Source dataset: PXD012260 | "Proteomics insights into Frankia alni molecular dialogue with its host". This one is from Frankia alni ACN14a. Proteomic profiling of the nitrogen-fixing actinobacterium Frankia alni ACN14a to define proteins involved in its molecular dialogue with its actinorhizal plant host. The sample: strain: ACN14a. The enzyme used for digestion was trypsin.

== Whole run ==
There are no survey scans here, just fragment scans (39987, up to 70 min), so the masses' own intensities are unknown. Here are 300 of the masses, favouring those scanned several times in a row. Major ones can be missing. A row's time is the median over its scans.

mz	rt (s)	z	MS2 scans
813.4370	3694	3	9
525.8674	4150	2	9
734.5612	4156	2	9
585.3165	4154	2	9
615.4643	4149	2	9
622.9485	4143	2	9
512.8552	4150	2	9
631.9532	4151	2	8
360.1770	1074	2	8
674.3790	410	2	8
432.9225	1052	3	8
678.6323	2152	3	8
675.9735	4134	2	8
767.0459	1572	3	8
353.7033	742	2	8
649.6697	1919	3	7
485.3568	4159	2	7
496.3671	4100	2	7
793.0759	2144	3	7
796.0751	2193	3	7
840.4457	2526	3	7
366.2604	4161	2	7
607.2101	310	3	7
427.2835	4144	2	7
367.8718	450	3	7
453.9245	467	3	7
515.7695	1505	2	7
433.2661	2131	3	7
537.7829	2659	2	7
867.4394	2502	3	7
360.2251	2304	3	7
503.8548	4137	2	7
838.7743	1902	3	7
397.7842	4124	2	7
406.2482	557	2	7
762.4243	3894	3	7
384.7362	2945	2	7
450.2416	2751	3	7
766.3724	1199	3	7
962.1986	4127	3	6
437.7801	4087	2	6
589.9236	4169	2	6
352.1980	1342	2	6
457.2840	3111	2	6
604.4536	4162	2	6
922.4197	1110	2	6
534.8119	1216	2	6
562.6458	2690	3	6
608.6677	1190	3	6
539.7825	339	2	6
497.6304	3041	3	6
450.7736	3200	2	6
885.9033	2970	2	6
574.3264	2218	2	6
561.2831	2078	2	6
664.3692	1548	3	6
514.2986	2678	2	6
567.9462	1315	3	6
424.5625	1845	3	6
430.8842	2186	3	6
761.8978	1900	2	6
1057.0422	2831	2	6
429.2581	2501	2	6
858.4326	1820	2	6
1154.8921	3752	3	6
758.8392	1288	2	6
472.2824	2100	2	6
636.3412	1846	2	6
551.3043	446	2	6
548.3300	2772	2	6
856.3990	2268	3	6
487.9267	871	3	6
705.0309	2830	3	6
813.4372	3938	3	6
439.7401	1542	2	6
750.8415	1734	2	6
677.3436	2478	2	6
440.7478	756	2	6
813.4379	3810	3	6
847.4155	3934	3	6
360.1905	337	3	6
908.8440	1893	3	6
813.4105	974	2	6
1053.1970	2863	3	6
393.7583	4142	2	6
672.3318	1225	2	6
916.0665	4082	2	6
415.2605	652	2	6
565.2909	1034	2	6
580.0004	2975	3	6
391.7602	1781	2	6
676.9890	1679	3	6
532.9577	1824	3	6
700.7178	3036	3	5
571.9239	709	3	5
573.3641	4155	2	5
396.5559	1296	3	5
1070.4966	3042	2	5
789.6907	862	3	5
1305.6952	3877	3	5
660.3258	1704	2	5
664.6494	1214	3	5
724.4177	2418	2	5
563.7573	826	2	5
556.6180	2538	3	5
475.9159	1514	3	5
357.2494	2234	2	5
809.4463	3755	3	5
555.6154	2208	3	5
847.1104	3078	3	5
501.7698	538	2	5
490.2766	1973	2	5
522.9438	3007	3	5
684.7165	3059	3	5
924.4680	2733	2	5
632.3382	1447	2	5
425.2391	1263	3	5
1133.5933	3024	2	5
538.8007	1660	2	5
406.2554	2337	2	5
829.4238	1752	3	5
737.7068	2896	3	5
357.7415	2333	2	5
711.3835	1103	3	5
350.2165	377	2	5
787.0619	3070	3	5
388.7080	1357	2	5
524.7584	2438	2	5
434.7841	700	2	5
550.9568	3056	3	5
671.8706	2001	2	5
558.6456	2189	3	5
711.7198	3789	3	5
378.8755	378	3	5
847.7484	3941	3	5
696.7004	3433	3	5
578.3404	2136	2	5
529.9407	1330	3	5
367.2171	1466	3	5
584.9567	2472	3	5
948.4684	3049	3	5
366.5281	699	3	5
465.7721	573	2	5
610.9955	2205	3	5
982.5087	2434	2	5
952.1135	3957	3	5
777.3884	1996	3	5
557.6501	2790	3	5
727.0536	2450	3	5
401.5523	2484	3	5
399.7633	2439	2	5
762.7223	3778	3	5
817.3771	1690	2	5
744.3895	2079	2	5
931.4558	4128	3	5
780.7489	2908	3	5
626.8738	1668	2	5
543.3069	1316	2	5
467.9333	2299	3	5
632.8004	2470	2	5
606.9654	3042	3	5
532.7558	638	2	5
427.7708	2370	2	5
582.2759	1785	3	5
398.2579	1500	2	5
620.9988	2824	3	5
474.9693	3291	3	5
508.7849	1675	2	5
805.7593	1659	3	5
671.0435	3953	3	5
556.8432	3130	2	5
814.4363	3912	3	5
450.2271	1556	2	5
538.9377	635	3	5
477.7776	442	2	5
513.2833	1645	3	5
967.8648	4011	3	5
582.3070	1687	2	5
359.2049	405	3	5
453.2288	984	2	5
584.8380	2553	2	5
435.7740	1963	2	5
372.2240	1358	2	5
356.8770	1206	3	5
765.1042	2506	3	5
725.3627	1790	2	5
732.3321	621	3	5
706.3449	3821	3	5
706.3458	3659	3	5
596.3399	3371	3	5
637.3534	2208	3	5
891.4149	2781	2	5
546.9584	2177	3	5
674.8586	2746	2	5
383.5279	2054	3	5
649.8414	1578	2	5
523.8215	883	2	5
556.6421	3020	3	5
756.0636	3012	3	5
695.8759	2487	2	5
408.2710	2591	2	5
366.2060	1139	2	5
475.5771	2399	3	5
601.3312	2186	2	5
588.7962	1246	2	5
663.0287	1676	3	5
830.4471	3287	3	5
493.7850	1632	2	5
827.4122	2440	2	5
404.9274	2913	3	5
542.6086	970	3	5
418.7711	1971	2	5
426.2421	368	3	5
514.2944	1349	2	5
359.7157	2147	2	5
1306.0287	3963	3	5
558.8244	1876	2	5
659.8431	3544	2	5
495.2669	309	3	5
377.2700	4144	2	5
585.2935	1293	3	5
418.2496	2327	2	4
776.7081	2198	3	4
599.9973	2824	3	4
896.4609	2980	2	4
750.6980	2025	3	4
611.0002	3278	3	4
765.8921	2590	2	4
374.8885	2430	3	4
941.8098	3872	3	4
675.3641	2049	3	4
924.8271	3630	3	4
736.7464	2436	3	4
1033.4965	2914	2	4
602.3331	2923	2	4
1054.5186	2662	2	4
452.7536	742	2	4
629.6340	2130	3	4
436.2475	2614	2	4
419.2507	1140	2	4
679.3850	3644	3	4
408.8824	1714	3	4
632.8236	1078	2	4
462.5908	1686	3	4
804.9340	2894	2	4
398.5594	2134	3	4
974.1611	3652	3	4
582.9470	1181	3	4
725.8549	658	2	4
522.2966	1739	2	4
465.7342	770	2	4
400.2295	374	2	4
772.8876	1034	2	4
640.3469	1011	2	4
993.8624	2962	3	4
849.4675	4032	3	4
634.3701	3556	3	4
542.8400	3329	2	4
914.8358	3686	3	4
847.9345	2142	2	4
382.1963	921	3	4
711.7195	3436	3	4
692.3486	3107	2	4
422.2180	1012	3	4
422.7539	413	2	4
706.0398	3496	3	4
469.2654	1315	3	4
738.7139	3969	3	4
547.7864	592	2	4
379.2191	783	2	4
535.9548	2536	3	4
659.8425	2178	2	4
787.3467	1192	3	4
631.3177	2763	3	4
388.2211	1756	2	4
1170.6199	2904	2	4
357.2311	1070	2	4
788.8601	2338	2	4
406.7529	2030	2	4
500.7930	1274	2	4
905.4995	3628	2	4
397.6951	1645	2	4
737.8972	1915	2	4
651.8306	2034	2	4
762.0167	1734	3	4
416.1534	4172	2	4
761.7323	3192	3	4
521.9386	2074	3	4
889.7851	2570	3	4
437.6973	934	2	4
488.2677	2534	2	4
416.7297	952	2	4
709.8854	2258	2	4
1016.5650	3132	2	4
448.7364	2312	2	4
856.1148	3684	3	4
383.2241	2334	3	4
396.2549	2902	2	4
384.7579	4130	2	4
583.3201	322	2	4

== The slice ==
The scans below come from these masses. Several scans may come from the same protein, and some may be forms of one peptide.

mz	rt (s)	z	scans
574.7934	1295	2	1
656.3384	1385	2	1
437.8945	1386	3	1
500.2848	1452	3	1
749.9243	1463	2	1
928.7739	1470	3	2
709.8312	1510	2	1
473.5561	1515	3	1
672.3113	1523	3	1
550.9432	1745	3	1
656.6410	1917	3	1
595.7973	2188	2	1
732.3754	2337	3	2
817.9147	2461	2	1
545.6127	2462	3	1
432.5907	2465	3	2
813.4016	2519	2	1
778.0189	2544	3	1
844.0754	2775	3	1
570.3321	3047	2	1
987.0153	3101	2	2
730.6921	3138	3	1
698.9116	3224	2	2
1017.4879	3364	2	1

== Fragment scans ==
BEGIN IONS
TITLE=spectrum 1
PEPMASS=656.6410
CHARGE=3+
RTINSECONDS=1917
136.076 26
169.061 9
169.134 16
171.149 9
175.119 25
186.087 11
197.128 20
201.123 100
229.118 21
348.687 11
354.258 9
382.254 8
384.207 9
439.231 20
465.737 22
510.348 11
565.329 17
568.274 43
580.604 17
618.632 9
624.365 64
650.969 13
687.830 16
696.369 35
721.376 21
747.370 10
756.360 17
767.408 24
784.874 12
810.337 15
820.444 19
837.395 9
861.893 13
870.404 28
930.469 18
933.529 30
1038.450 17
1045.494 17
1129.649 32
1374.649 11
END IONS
Possible peptides:
1. DLGNGHSEIDYAKEYTR (confidence 0.99)
Source protein: Dioxygenase hydroxylase component alpha subunit (FRAAL3402, Q0RKB2)
Fragment assignments: imm Y = 136.076; y1 = 175.119; a2 = 201.123; b2 = 229.118; y5++ = 348.687; y6++ = 384.207; y3 = 439.231; y7++ = 465.737; y4 = 568.274; y15+++ = 580.604; precursor-NH3+++ = 650.969; y11++ = 687.830; y5 = 696.369; y12++ = 756.360; y6 = 767.408; y13++ = 784.874; b8 = 810.337; y15-NH3++ = 861.893; y15++ = 870.404; y7 = 930.469; b10 = 1038.450; y8 = 1045.494; y11 = 1374.649

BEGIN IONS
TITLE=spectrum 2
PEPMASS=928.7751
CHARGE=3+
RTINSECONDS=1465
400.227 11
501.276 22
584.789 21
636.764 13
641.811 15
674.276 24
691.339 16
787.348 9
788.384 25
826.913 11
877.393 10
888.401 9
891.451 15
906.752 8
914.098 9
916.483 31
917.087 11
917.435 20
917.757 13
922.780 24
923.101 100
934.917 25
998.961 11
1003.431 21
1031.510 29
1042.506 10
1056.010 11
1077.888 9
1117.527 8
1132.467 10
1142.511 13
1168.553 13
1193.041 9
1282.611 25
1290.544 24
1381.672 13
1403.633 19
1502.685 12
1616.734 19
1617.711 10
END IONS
Possible peptides:
1. RGEESDITDETGIVNHDKSAETPQR (confidence 0.99)
Source protein: Dioxygenase hydroxylase component alpha subunit (FRAAL3402, Q0RKB2)
Fragment assignments: y3 = 400.227; y4 = 501.276; y10++ = 584.789; b12-H2O++ = 636.764; y11++ = 641.811; b6 = 674.276; y12++ = 691.339; b7 = 787.348; y7 = 788.384; y15++ = 826.913; b16++ = 877.393; b8 = 888.401; y16++ = 891.451; y8 = 916.483; precursor-H2O+++ = 922.780; precursor-NH3+++ = 923.101; b17++ = 934.917; b18++ = 998.961; b9 = 1003.431; y9 = 1031.510; y19++ = 1056.010; b10 = 1132.467; b21++ = 1142.511; y10 = 1168.553; b22++ = 1193.041; y11 = 1282.611; b12 = 1290.544; y12 = 1381.672; b13 = 1403.633; b14 = 1502.685; b15 = 1616.734

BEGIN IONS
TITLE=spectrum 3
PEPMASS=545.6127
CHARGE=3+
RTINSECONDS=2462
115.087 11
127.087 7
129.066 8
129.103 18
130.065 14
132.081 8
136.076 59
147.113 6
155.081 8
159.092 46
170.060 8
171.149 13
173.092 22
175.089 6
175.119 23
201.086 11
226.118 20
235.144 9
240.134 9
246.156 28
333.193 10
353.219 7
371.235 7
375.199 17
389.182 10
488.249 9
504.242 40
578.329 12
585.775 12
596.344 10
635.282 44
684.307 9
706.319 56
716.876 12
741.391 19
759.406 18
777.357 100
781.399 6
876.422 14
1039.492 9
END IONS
Possible peptides:
1. EKLPQYVAAMEEAR (confidence 0.99)
Source protein: Dioxygenase hydroxylase component alpha subunit (FRAAL3402, Q0RKB2)
Fragment assignments: imm Y = 136.076; int. EA-CO = 173.092; y1 = 175.119; int. EA = 201.086; int. PQ = 226.118; b2-H2O = 240.134; y2 = 246.156; b3-H2O = 353.219; y3 = 375.199; y7++ = 389.182; int. PQYV = 488.249; y4 = 504.242; b5-H2O = 578.329; b5 = 596.344; y5 = 635.282; y6 = 706.319; b6-H2O = 741.391; b6 = 759.406; y7 = 777.357; y8 = 876.422; y9 = 1039.492

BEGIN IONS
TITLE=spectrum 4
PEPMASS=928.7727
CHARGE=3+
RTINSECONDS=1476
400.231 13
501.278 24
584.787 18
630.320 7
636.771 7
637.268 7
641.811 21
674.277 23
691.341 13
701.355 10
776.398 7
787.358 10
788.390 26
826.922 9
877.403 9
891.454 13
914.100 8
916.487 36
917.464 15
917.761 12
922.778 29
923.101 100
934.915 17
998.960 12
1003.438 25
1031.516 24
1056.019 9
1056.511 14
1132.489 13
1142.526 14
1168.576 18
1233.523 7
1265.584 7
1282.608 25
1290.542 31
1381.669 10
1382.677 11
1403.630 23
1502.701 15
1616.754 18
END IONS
Same precursor as scan 2 and at about the same time. Shared peaks include scan 2's y10++, y11, y11++, y12, y12++, y15++, y16++ and y19++.
Possible peptides:
1. RGEESDITDETGIVNHDKSAETPQR (confidence 0.99)
Source protein: Dioxygenase hydroxylase component alpha subunit (FRAAL3402, Q0RKB2)
Fragment assignments: y3 = 400.231; y4 = 501.278; y10++ = 584.787; y5 = 630.320; b12-H2O++ = 636.771; b12-NH3++ = 637.268; y11++ = 641.811; b6 = 674.277; y12++ = 691.341; y6 = 701.355; y14++ = 776.398; b7 = 787.358; y7 = 788.390; y15++ = 826.922; b16++ = 877.403; y16++ = 891.454; y8 = 916.487; precursor-H2O+++ = 922.778; precursor-NH3+++ = 923.101; b17++ = 934.915; b18++ = 998.960; b9 = 1003.438; y9 = 1031.516; y19++ = 1056.019; b10 = 1132.489; b21++ = 1142.526; y10 = 1168.576; b11 = 1233.523; y11-NH3 = 1265.584; y11 = 1282.608; b12 = 1290.542; y12 = 1381.669; y12 isotope = 1382.677; b13 = 1403.630; b14 = 1502.701; b15 = 1616.754

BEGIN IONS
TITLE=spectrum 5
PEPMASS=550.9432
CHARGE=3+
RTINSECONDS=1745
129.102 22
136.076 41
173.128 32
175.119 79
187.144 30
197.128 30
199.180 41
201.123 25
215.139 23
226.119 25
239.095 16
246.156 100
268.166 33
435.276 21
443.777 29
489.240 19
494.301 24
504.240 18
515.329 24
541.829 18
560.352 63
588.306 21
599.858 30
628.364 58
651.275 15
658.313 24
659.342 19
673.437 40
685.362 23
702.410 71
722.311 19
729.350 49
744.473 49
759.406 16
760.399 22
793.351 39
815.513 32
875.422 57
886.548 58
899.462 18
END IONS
Relative to scan 3, this peptide measures about 15.99 Da heavier. Shared peaks include scan 3's b6, y1, y2 and y4. Moved by the same mass: scan 3's y5 to 651.275, y6 to 722.311, y7 to 793.351.
Possible peptides:
1. EKLPQYVAAM[Oxidation]EEAR (confidence 0.98)
Source protein: Dioxygenase hydroxylase component alpha subunit (FRAAL3402, Q0RKB2)
Fragment assignments: imm Y = 136.076; y1 = 175.119; y2 = 246.156; y4 = 504.240; y5 = 651.275; y6-CH4SO = 658.313; y6 = 722.311; y7-CH4SO = 729.350; b6 = 759.406; y7 = 793.351

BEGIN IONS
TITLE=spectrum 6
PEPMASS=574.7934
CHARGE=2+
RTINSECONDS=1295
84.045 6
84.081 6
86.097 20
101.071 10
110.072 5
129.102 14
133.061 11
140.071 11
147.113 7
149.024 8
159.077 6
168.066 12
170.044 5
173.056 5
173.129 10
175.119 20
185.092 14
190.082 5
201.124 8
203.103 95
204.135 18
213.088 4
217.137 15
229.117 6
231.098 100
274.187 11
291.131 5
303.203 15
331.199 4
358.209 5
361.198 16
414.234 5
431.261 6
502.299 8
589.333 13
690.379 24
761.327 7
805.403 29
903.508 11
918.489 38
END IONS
Possible peptides:
1. TELDTSAQVGK (confidence 0.99)
Source protein: Dioxygenase hydroxylase component alpha subunit (FRAAL3402, Q0RKB2)
Fragment assignments: imm E-H2O = 84.045; imm K-NH3 = 84.081; imm L/I = 86.097; imm Q = 101.071; y1-H2O = 129.102; y1 = 147.113; int. SA = 159.077; int. LD-CO = 201.124; a2 = 203.103; y2 = 204.135; b2-H2O = 213.088; int. LD = 229.117; b2 = 231.098; y3 = 303.203; y4-NH3 = 414.234; y4 = 431.261; y5 = 502.299; y6 = 589.333; y7 = 690.379; y8 = 805.403; y9 = 918.489

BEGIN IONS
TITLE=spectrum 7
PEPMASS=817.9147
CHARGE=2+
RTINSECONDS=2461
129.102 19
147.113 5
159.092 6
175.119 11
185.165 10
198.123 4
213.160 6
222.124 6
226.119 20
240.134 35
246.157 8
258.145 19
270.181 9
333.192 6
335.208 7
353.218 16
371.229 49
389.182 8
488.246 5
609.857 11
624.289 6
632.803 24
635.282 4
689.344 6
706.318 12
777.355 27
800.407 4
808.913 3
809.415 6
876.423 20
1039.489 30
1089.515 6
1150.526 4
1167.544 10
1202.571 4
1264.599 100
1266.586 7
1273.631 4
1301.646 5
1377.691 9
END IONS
The same neutral mass as scan 3, in a different charge state and at about the same time. Recurring here: that scan's y1, y2, y5, y6, y7, y7++, y8 and y9.
Possible peptides:
1. EKLPQYVAAMEEAR (confidence 0.99)
Source protein: Dioxygenase hydroxylase component alpha subunit (FRAAL3402, Q0RKB2)
Fragment assignments: y1 = 175.119; int. PQ-CO = 198.123; int. PQ = 226.119; b2-H2O = 240.134; y2 = 246.157; b2 = 258.145; b3-H2O = 353.218; b3 = 371.229; y7++ = 389.182; y11-NH3++ = 624.289; y11++ = 632.803; y5 = 635.282; y12++ = 689.344; y6 = 706.318; y7 = 777.355; precursor-H2O++ = 808.913; precursor-H2O++ isotope = 809.415; y8 = 876.423; y9 = 1039.489; y10-NH3 = 1150.526; y10 = 1167.544; y11 = 1264.599; y12 = 1377.691

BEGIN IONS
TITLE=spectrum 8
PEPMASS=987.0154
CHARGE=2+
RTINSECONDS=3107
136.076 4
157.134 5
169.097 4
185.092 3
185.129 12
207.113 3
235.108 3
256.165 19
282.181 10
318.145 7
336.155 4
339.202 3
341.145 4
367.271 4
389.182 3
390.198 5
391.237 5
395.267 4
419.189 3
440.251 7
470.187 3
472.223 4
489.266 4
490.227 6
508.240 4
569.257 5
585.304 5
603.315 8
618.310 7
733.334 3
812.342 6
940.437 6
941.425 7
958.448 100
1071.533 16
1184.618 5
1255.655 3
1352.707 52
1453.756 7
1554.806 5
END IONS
Possible peptides:
1. AIAYTTPALIPGADEVNEK (confidence 0.99)
Source protein: Dioxygenase hydroxylase component alpha subunit (FRAAL3402, Q0RKB2)
Fragment assignments: imm Y = 136.076; a2 = 157.134; int. PA = 169.097; b2 = 185.129; int. AY-CO = 207.113; int. AY = 235.108; b3 = 256.165; int. PAL = 282.181; int. AYT-H2O = 318.145; int. AYT = 336.155; int. IPGA = 339.202; int. PGAD = 341.145; y3 = 390.198; int. PALI = 395.267; int. PGADE = 470.187; y4 = 489.266; int. PGADEV = 569.257; b6-H2O = 603.315; y5 = 618.310; y6 = 733.334; y9-H2O = 940.437; y9-NH3 = 941.425; y9 = 958.448; y10 = 1071.533; y11 = 1184.618; y12 = 1255.655; y13 = 1352.707; y14 = 1453.756; y15 = 1554.806

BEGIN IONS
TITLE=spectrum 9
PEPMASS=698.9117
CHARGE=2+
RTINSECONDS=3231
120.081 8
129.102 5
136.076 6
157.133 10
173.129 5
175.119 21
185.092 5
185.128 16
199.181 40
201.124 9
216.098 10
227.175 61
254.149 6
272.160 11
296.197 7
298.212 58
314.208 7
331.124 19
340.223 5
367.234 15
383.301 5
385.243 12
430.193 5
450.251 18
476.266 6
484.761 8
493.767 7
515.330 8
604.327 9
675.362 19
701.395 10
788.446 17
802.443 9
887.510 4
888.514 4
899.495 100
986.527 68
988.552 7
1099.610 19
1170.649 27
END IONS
Possible peptides:
1. LLALSPTGELNLR (confidence 0.99)
Source protein: Dioxygenase hydroxylase component alpha subunit (FRAAL3402, Q0RKB2)
Fragment assignments: int. LA-CO = 157.133; int. LS-CO = 173.129; y1 = 175.119; int. SP = 185.092; int. LA = 185.128; a2 = 199.181; int. LS = 201.124; b2 = 227.175; int. ALS-H2O = 254.149; int. ALS = 272.160; b3 = 298.212; int. LALS = 385.243; y8++ = 450.251; y9-H2O++ = 484.761; y9++ = 493.767; y4 = 515.330; y6 = 701.395; y7 = 802.443; y8 = 899.495; y9 = 986.527; y10 = 1099.610; y11 = 1170.649
Likely also present: TNDVAGDGTTTATVLAQAMVR, charge 3, m/z 698.02; its peaks: b2 = 216.098; b3 = 331.124; b4 = 430.193; y4 = 476.266; y5 = 604.327; y6 = 675.362; y7 = 788.446; y8 = 887.510

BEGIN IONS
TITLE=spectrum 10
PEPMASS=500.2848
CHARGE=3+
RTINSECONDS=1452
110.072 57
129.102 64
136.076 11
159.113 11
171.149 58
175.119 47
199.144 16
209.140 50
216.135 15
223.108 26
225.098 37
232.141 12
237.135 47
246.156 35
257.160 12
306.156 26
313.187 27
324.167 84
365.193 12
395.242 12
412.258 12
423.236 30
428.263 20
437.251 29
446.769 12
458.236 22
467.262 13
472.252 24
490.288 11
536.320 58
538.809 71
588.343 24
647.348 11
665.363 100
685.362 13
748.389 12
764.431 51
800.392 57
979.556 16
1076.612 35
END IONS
Possible peptides:
1. VSHVPSKVEVYVR (confidence 0.99)
Source protein: Dioxygenase hydroxylase component alpha subunit (FRAAL3402, Q0RKB2)
Fragment assignments: imm H = 110.072; imm Y = 136.076; a2 = 159.113; y1 = 175.119; int. HV-CO = 209.140; int. SK = 216.135; int. SH = 225.098; int. HV = 237.135; y2-NH3 = 257.160; b3-H2O = 306.156; int. PSK = 313.187; b3 = 324.167; a4 = 395.242; int. VPSK = 412.258; b4 = 423.236; y3 = 437.251; y7++ = 446.769; y12+++ = 467.262; y8++ = 490.288; y4 = 536.320; y9++ = 538.809; y10++ = 588.343; y5-H2O = 647.348; y5 = 665.363; y6 = 764.431; y8 = 979.556; y9 = 1076.612

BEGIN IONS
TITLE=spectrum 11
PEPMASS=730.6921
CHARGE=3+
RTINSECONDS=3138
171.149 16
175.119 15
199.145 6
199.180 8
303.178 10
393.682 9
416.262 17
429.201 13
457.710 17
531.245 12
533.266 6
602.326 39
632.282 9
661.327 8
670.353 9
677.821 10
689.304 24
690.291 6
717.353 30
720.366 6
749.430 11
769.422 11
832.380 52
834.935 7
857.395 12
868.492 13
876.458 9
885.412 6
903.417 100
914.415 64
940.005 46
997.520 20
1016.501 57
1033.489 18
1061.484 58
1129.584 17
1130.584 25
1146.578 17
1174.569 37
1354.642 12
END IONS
Possible peptides:
1. RSEGAMGPAGFLIADDGEIGAR (confidence 0.99)
Source protein: Dioxygenase hydroxylase component alpha subunit (FRAAL3402, Q0RKB2)
Fragment assignments: y1 = 175.119; y3 = 303.178; b8++ = 393.682; y4 = 416.262; b9++ = 429.201; b10++ = 457.710; b11++ = 531.245; y6 = 602.326; b6 = 632.282; b7 = 689.304; y7 = 717.353; y8 = 832.380; b9 = 857.395; y9-H2O = 885.412; y9 = 903.417; b10 = 914.415; y10 = 1016.501; a11 = 1033.489; b11 = 1061.484; y11 = 1129.584; a12 = 1146.578; b12 = 1174.569

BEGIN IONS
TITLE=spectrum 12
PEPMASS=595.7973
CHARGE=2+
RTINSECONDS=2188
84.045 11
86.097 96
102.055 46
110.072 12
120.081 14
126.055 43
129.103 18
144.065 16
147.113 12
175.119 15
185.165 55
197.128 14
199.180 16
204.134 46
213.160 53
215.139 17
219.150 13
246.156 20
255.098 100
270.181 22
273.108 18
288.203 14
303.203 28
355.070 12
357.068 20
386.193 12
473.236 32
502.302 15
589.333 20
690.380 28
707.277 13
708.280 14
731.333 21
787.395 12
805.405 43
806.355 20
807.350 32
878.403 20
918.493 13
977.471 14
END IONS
Relative to scan 6, this peptide measures about 42.01 Da heavier. The peaks in common include scan 6's y1, y2, y3, y5, y6, y7, y8 and y9. Moved by the same mass: scan 6's b2 to 273.108.
Possible peptides:
1. [Acetyl]-TELDTSAQVGK (confidence 0.99)
Source protein: Dioxygenase hydroxylase component alpha subunit (FRAAL3402, Q0RKB2)
Fragment assignments: imm E-H2O = 84.045; imm L/I = 86.097; imm E = 102.055; y1-H2O = 129.103; b1 = 144.065; y1 = 147.113; y2 = 204.134; b2-H2O = 255.098; b2 = 273.108; y3 = 303.203; b3 = 386.193; y5 = 502.302; y6 = 589.333; y7 = 690.380; y8-H2O = 787.395; y8 = 805.405; y9 = 918.493

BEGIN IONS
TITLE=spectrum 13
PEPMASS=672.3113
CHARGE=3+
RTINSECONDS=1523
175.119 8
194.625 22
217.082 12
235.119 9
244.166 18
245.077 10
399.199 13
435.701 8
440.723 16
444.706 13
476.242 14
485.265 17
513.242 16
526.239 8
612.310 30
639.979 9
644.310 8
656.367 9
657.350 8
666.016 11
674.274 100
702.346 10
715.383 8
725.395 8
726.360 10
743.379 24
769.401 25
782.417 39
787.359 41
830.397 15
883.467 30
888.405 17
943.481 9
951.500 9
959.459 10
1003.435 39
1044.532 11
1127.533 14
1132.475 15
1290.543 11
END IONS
Compared with scan 4, this peptide measures about 769.38 Da lighter. The peaks in common include scan 4's b6, b7, b9, b10 and b12. Moved by the same mass: scan 4's y10 to 399.199 (y3 here).
Possible peptides:
1. RGEESDITDETGIVNHDK (confidence 0.90)
Source protein: Dioxygenase hydroxylase component alpha subunit (FRAAL3402, Q0RKB2)
Fragment assignments: int. ES = 217.082; int. DE = 245.077; y3 = 399.199; b8-H2O++ = 435.701; b8++ = 444.706; y4 = 513.242; y5 = 612.310; b6 = 674.274; y6 = 725.395; y7 = 782.417; b7 = 787.359; y8 = 883.467; b8 = 888.405; b9 = 1003.435; y10 = 1127.533; b10 = 1132.475; b12 = 1290.543

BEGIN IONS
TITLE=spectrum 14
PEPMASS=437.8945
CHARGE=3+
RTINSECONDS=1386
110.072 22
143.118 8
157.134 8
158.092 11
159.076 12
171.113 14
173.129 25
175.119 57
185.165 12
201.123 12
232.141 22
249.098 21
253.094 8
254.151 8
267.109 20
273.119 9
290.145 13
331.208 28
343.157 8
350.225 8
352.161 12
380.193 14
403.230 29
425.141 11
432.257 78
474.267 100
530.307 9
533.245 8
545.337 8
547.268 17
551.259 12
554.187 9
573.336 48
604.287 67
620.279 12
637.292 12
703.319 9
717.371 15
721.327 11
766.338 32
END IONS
Possible peptides:
1. EHLGNSTVALDR (confidence 0.99)
Source protein: Dioxygenase hydroxylase component alpha subunit (FRAAL3402, Q0RKB2)
Fragment assignments: imm H = 110.072; int. LG-CO = 143.118; y1-NH3 = 158.092; int. LG = 171.113; int. TV-CO = 173.129; y1 = 175.119; int. TV = 201.123; b2-H2O = 249.098; b2 = 267.109; y2-NH3 = 273.119; y2 = 290.145; b3 = 380.193; y3 = 403.230; y4 = 474.267; b5-H2O = 533.245; b5 = 551.259; y5 = 573.336; b6-H2O = 620.279; b7-H2O = 721.327
Likely also present: IVHDGDEITVGR, charge 3, m/z 437.56; its peaks: y2 = 232.141; y3 = 331.208; y4 = 432.257; y5 = 545.337; b6 = 637.292; b7 = 766.338

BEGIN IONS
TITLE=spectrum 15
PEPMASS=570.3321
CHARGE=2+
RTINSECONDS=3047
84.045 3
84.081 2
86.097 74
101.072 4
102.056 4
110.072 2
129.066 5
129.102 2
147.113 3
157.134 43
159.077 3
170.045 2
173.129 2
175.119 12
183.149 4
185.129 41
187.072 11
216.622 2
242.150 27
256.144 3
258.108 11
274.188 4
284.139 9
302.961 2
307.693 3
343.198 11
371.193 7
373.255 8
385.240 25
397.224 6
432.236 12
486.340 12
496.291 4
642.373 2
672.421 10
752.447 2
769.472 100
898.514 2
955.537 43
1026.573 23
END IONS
Possible peptides:
1. IAGEPWIVVR (confidence 0.99)
Source protein: Dioxygenase hydroxylase component alpha subunit (FRAAL3402, Q0RKB2)
Fragment assignments: imm E-H2O = 84.045; imm L/I = 86.097; int. AG-CO = 101.072; imm E = 102.056; int. AG = 129.066; a2 = 157.134; int. GE-CO = 159.077; y1 = 175.119; b2 = 185.129; int. GE = 187.072; b3 = 242.150; int. PW-CO = 256.144; int. AGE = 258.108; y2 = 274.188; int. PW = 284.139; a4 = 343.198; b4 = 371.193; y3 = 373.255; y6++ = 385.240; int. PWI = 397.224; y4 = 486.340; int. PWIV = 496.291; y5 = 672.421; y6-NH3 = 752.447; y6 = 769.472; y7 = 898.514; y8 = 955.537; y9 = 1026.573

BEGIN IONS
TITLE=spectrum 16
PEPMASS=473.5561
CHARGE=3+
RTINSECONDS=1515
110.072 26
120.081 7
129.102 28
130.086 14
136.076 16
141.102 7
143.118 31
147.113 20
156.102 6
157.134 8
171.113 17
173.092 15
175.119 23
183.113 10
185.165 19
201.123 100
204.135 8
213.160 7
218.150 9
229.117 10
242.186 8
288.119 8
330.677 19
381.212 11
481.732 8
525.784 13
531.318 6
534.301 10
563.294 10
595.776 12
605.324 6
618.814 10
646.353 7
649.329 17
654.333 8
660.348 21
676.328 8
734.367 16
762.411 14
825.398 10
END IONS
Relative to scan 1, the neutral mass is about 549.25 Da lighter. Shared peaks include that scan's b2. Moved by the same mass, divided by the ion's charge: that scan's y5 to 147.113 (y1 here), y6 to 218.150 (y2 here), y7 to 381.212 (y3 here), y11 to 825.398 (y7 here), y12++ to 481.732 (y8++ here).
Possible peptides:
1. DLGNGHSEIDYAK (confidence 0.99)
Source protein: Dioxygenase hydroxylase component alpha subunit (FRAAL3402, Q0RKB2)
Fragment assignments: imm H = 110.072; y1-H2O = 129.102; y1-NH3 = 130.086; imm Y = 136.076; y1 = 147.113; a2 = 201.123; y2 = 218.150; b2 = 229.117; y3 = 381.212; y8++ = 481.732; y11++ = 595.776; y7 = 825.398

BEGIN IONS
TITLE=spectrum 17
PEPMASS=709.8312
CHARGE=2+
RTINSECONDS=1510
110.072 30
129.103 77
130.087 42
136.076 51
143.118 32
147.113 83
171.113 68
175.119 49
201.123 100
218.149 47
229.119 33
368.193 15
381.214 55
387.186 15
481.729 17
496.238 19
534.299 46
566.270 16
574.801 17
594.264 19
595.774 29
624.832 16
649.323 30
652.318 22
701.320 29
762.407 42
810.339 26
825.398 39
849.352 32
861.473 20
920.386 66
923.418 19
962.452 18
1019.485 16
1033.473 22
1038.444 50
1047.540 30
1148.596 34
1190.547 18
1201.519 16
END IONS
Same neutral mass as scan 16, in a different charge state and at about the same time. The peaks in common include scan 16's b2, y1, y2, y3, y7, y8++ and y11++.
Possible peptides:
1. DLGNGHSEIDYAK (confidence 0.99)
Source protein: Dioxygenase hydroxylase component alpha subunit (FRAAL3402, Q0RKB2)
Fragment assignments: imm H = 110.072; y1-H2O = 129.103; y1-NH3 = 130.087; imm Y = 136.076; int. LG-CO = 143.118; y1 = 147.113; int. LG = 171.113; a2 = 201.123; y2 = 218.149; b2 = 229.119; y3 = 381.214; y8++ = 481.729; y4 = 496.238; a6 = 566.270; b6 = 594.264; y11++ = 595.774; y12++ = 652.318; precursor-NH3++ = 701.320; b8 = 810.339; y7 = 825.398; b9 = 923.418; y8 = 962.452; y9 = 1019.485; b10 = 1038.444; y11 = 1190.547; b11 = 1201.519

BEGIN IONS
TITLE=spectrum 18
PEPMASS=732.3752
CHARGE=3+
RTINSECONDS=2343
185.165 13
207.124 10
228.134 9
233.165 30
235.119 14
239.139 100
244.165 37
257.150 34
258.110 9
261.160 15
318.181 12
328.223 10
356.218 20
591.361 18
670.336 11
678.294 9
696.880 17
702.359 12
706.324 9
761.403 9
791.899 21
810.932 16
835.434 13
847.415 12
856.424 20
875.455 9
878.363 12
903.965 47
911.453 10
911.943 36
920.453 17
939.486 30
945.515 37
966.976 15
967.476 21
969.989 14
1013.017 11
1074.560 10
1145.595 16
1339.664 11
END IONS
Possible peptides: unidentified

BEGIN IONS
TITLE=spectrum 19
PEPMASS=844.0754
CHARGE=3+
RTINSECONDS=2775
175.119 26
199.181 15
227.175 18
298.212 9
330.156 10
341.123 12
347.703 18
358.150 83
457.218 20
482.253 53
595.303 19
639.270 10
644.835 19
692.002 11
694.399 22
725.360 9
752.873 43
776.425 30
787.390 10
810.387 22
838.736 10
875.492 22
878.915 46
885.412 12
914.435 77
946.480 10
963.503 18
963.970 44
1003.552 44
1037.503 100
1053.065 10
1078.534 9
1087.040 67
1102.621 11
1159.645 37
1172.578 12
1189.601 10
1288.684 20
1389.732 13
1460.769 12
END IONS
Possible peptides:
1. NGWVFVAHDSEVPEPGDYVTRR (confidence 0.99)
Source protein: Dioxygenase hydroxylase component alpha subunit (FRAAL3402, Q0RKB2)
Fragment assignments: y1 = 175.119; a3 = 330.156; b3-NH3 = 341.123; y5++ = 347.703; b3 = 358.150; b4 = 457.218; y8++ = 482.253; y10++ = 595.303; y11++ = 644.835; y5 = 694.399; y13++ = 752.873; y14++ = 810.387; y15++ = 878.915; y16++ = 914.435; y8-NH3 = 946.480; y8 = 963.503; y17++ = 963.970; y18++ = 1037.503; y19-NH3++ = 1078.534; y19++ = 1087.040; y10-NH3 = 1172.578; y10 = 1189.601
Likely also present: LLATEGVQVTQATLSR, charge 2, m/z 843.98; its peaks: b2 = 227.175; b3 = 298.212; y7 = 776.425; y8 = 875.492; y9 = 1003.552; y10 = 1102.621; y11 = 1159.645; y12 = 1288.684; y13 = 1389.732; y14 = 1460.769

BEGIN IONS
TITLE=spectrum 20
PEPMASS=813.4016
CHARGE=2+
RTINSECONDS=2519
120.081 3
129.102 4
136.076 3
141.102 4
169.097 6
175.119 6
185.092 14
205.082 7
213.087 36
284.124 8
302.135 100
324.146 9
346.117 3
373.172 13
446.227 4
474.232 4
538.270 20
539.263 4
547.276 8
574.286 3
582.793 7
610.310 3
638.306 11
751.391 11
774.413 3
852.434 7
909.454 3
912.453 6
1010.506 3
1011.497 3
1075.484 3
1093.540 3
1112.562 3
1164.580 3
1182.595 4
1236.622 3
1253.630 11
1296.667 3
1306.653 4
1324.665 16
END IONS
Possible peptides:
1. HWSQVLTGTTAAAPDA (confidence 0.99)
Source protein: Dioxygenase hydroxylase component alpha subunit (FRAAL3402, Q0RKB2)
Fragment assignments: int. AP-CO = 141.102; int. AP = 169.097; int. PD-CO = 185.092; y2 = 205.082; int. PD = 213.087; y3-H2O = 284.124; y3 = 302.135; b2 = 324.146; y4 = 373.172; b8-H2O++ = 446.227; b10-H2O++ = 547.276; b11-H2O++ = 582.793; a5 = 610.310; b5 = 638.306; b6 = 751.391; b7 = 852.434; b8 = 909.454; b9 = 1010.506; b10-H2O = 1093.540; b11-H2O = 1164.580; b11 = 1182.595; b12 = 1253.630; a13 = 1296.667; b13-H2O = 1306.653; b13 = 1324.665

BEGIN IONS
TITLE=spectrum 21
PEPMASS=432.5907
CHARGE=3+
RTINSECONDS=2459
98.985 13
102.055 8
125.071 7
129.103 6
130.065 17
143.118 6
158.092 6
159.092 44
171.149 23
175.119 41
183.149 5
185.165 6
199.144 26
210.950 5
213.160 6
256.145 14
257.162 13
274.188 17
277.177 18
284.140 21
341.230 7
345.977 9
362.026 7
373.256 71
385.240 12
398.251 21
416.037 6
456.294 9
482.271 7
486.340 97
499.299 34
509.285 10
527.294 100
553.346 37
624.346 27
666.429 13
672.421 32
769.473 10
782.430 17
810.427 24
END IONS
Relative to scan 15, this peptide measures about 156.10 Da heavier. Recurring here: that scan's y1, y2, y3, y4, y5, y6 and y6++. Moved by the same mass: scan 15's b2 to 341.230 (b3 here), b3 to 398.251 (b4 here), b4 to 527.294 (b5 here).
Possible peptides:
1. RIAGEPWIVVR (confidence 0.99)
Source protein: Dioxygenase hydroxylase component alpha subunit (FRAAL3402, Q0RKB2)
Fragment assignments: imm E = 102.055; y1-NH3 = 158.092; imm W = 159.092; int. VV-CO = 171.149; y1 = 175.119; int. IV-CO = 185.165; int. VV = 199.144; int. IV = 213.160; int. PW-CO = 256.145; y2-NH3 = 257.162; y2 = 274.188; int. PW = 284.140; b3 = 341.230; y3 = 373.256; y6++ = 385.240; b4 = 398.251; y4 = 486.340; a5 = 499.299; b5-H2O = 509.285; b5 = 527.294; b6 = 624.346; y5 = 672.421; y6 = 769.473; a7 = 782.430; b7 = 810.427

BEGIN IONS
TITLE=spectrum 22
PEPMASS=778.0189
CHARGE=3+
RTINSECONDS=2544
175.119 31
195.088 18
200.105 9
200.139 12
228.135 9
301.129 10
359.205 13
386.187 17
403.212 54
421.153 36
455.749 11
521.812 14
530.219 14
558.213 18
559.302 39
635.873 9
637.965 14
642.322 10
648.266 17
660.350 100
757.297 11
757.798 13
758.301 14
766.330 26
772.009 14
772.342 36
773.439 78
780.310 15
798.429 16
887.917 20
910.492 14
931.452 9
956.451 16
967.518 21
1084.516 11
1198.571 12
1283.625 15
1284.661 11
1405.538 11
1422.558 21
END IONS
Possible peptides:
1. C[Carbamidomethyl]PYHGWTFSNDGHLTGVPMR (confidence 0.99)
Source protein: Dioxygenase hydroxylase component alpha subunit (FRAAL3402, Q0RKB2)
Fragment assignments: y1 = 175.119; int. HG = 195.088; int. YH = 301.129; y3-NH3 = 386.187; y3 = 403.212; b3 = 421.153; y8++ = 455.749; a4 = 530.219; b4 = 558.213; y5 = 559.302; y17+++ = 637.965; y6 = 660.350; precursor-H2O+++ = 772.009; precursor-NH3+++ = 772.342; y7 = 773.439; b13++ = 780.310; y16++ = 887.917; y8 = 910.492; y17++ = 956.451; y9 = 967.518; y12 = 1283.625; b12-NH3 = 1405.538; b12 = 1422.558

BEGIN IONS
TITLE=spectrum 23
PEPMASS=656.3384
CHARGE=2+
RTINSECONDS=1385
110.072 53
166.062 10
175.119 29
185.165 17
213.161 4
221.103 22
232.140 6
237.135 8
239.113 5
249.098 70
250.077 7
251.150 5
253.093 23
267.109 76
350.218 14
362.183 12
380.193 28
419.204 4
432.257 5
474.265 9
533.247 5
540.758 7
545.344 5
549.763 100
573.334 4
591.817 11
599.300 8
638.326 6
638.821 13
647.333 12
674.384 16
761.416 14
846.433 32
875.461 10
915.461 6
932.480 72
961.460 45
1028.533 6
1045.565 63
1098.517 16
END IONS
The same neutral mass as scan 14, in a different charge state and at about the same time. Shared peaks include scan 14's b2, b3, y1, y4 and y5.
Possible peptides:
1. EHLGNSTVALDR (confidence 0.99)
Source protein: Dioxygenase hydroxylase component alpha subunit (FRAAL3402, Q0RKB2)
Fragment assignments: imm H = 110.072; y1 = 175.119; a2 = 239.113; b2-H2O = 249.098; int. HL = 251.150; b2 = 267.109; b3-H2O = 362.183; b3 = 380.193; b4-H2O = 419.204; y4 = 474.265; b5-H2O = 533.247; y5 = 573.334; y11++ = 591.817; precursor-H2O++ = 647.333; y6 = 674.384; y7 = 761.416; y8 = 875.461; y9-NH3 = 915.461; y9 = 932.480; y10-NH3 = 1028.533; y10 = 1045.565
Likely also present: IVHDGDEITVGR, charge 2, m/z 655.84; its peaks: b2 = 213.161; y2 = 232.140; b3 = 350.218; y4 = 432.257; y5 = 545.344; y8 = 846.433; y9 = 961.460; y10 = 1098.517

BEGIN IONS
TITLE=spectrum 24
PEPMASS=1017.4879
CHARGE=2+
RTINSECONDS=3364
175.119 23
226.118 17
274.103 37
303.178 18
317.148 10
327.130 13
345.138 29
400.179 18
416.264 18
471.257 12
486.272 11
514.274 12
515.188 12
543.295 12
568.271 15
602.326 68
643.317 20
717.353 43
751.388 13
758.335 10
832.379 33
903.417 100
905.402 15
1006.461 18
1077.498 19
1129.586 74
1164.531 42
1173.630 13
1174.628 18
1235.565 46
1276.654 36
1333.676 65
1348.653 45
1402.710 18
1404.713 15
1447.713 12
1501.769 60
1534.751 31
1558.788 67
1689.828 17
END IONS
Relative to scan 11, this peptide measures about 156.09 Da lighter. The peaks in common include scan 11's y1, y3, y4, y6, y7, y8, y9 and y11.
Possible peptides:
1. SEGAMGPAGFLIADDGEIGAR (confidence 0.99)
Source protein: Dioxygenase hydroxylase component alpha subunit (FRAAL3402, Q0RKB2)
Fragment assignments: y1 = 175.119; int. GPA = 226.118; b3 = 274.103; y3 = 303.178; a4 = 317.148; b4-H2O = 327.130; b4 = 345.138; y4 = 416.264; int. PAGFL = 486.272; b6-H2O = 515.188; y6 = 602.326; y7 = 717.353; y15++ = 751.388; y8 = 832.379; y9 = 903.417; y11 = 1129.586; y12 = 1276.654; y13 = 1333.676; y14 = 1404.713; y15 = 1501.769; y16 = 1558.788; y17 = 1689.828

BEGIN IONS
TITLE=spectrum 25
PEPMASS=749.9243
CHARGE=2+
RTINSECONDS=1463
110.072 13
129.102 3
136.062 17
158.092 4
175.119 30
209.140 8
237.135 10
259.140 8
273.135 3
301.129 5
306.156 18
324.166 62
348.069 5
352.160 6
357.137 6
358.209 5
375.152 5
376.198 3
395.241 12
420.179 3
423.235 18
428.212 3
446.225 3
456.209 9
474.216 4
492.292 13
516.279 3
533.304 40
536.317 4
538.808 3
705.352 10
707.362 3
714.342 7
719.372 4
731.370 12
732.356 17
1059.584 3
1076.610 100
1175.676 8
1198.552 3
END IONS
Same neutral mass as scan 10, in a different charge state and at about the same time. Recurring here: scan 10's b3, b4, y1, y4, y9 and y9++.
Possible peptides:
1. VSHVPSKVEVYVR (confidence 0.90)
Source protein: Dioxygenase hydroxylase component alpha subunit (FRAAL3402, Q0RKB2)
Fragment assignments: imm H = 110.072; y1-NH3 = 158.092; y1 = 175.119; int. HV-CO = 209.140; int. HV = 237.135; b3-H2O = 306.156; b3 = 324.166; a4 = 395.241; b4 = 423.235; y4 = 536.317; y9++ = 538.808; y9-NH3 = 1059.584; y9 = 1076.610; y10 = 1175.676

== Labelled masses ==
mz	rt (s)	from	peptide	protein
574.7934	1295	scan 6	TELDTSAQVGK	Dioxygenase hydroxylase component alpha subunit (Q0RKB2)
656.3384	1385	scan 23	EHLGNSTVALDR	Dioxygenase hydroxylase component alpha subunit (Q0RKB2)
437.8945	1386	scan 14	EHLGNSTVALDR	Dioxygenase hydroxylase component alpha subunit (Q0RKB2)
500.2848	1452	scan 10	VSHVPSKVEVYVR	Dioxygenase hydroxylase component alpha subunit (Q0RKB2)
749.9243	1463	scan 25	VSHVPSKVEVYVR	Dioxygenase hydroxylase component alpha subunit (Q0RKB2)
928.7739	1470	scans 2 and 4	RGEESDITDETGIVNHDKSAETPQR	Dioxygenase hydroxylase component alpha subunit (Q0RKB2)
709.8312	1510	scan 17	DLGNGHSEIDYAK	Dioxygenase hydroxylase component alpha subunit (Q0RKB2)
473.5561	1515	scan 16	DLGNGHSEIDYAK	Dioxygenase hydroxylase component alpha subunit (Q0RKB2)
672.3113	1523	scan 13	RGEESDITDETGIVNHDK	Dioxygenase hydroxylase component alpha subunit (Q0RKB2)
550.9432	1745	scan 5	EKLPQYVAAM[Oxidation]EEAR	Dioxygenase hydroxylase component alpha subunit (Q0RKB2)
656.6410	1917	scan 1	DLGNGHSEIDYAKEYTR	Dioxygenase hydroxylase component alpha subunit (Q0RKB2)
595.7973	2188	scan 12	[Acetyl]-TELDTSAQVGK	Dioxygenase hydroxylase component alpha subunit (Q0RKB2)
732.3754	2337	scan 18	unlabelled	-
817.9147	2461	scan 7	EKLPQYVAAMEEAR	Dioxygenase hydroxylase component alpha subunit (Q0RKB2)
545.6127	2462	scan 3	EKLPQYVAAMEEAR	Dioxygenase hydroxylase component alpha subunit (Q0RKB2)
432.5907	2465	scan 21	RIAGEPWIVVR	Dioxygenase hydroxylase component alpha subunit (Q0RKB2)
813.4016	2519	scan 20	HWSQVLTGTTAAAPDA	Dioxygenase hydroxylase component alpha subunit (Q0RKB2)
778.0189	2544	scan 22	C[Carbamidomethyl]PYHGWTFSNDGHLTGVPMR	Dioxygenase hydroxylase component alpha subunit (Q0RKB2)
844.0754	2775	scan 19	NGWVFVAHDSEVPEPGDYVTRR	Dioxygenase hydroxylase component alpha subunit (Q0RKB2)
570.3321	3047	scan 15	IAGEPWIVVR	Dioxygenase hydroxylase component alpha subunit (Q0RKB2)
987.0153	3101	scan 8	AIAYTTPALIPGADEVNEK	Dioxygenase hydroxylase component alpha subunit (Q0RKB2)
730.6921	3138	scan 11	RSEGAMGPAGFLIADDGEIGAR	Dioxygenase hydroxylase component alpha subunit (Q0RKB2)
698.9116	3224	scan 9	LLALSPTGELNLR	Dioxygenase hydroxylase component alpha subunit (Q0RKB2)
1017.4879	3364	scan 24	SEGAMGPAGFLIADDGEIGAR	Dioxygenase hydroxylase component alpha subunit (Q0RKB2)

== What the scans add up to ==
- Scans 1, 2, 3, 4, 5, 6, 7, 8, 9, 10, 11, 12, 13, 14, 15, 16, 17, 19, 20, 21, 22, 23, 24 and 25: 17 peptides of Dioxygenase hydroxylase component alpha subunit (FRAAL3402, Q0RKB2). These scans cover residues 2-12, 45-76, 109-128, 170-194, 235-264, 278-291, 331-349, 353-374, 391-415 and 420-435 of its 435 residues.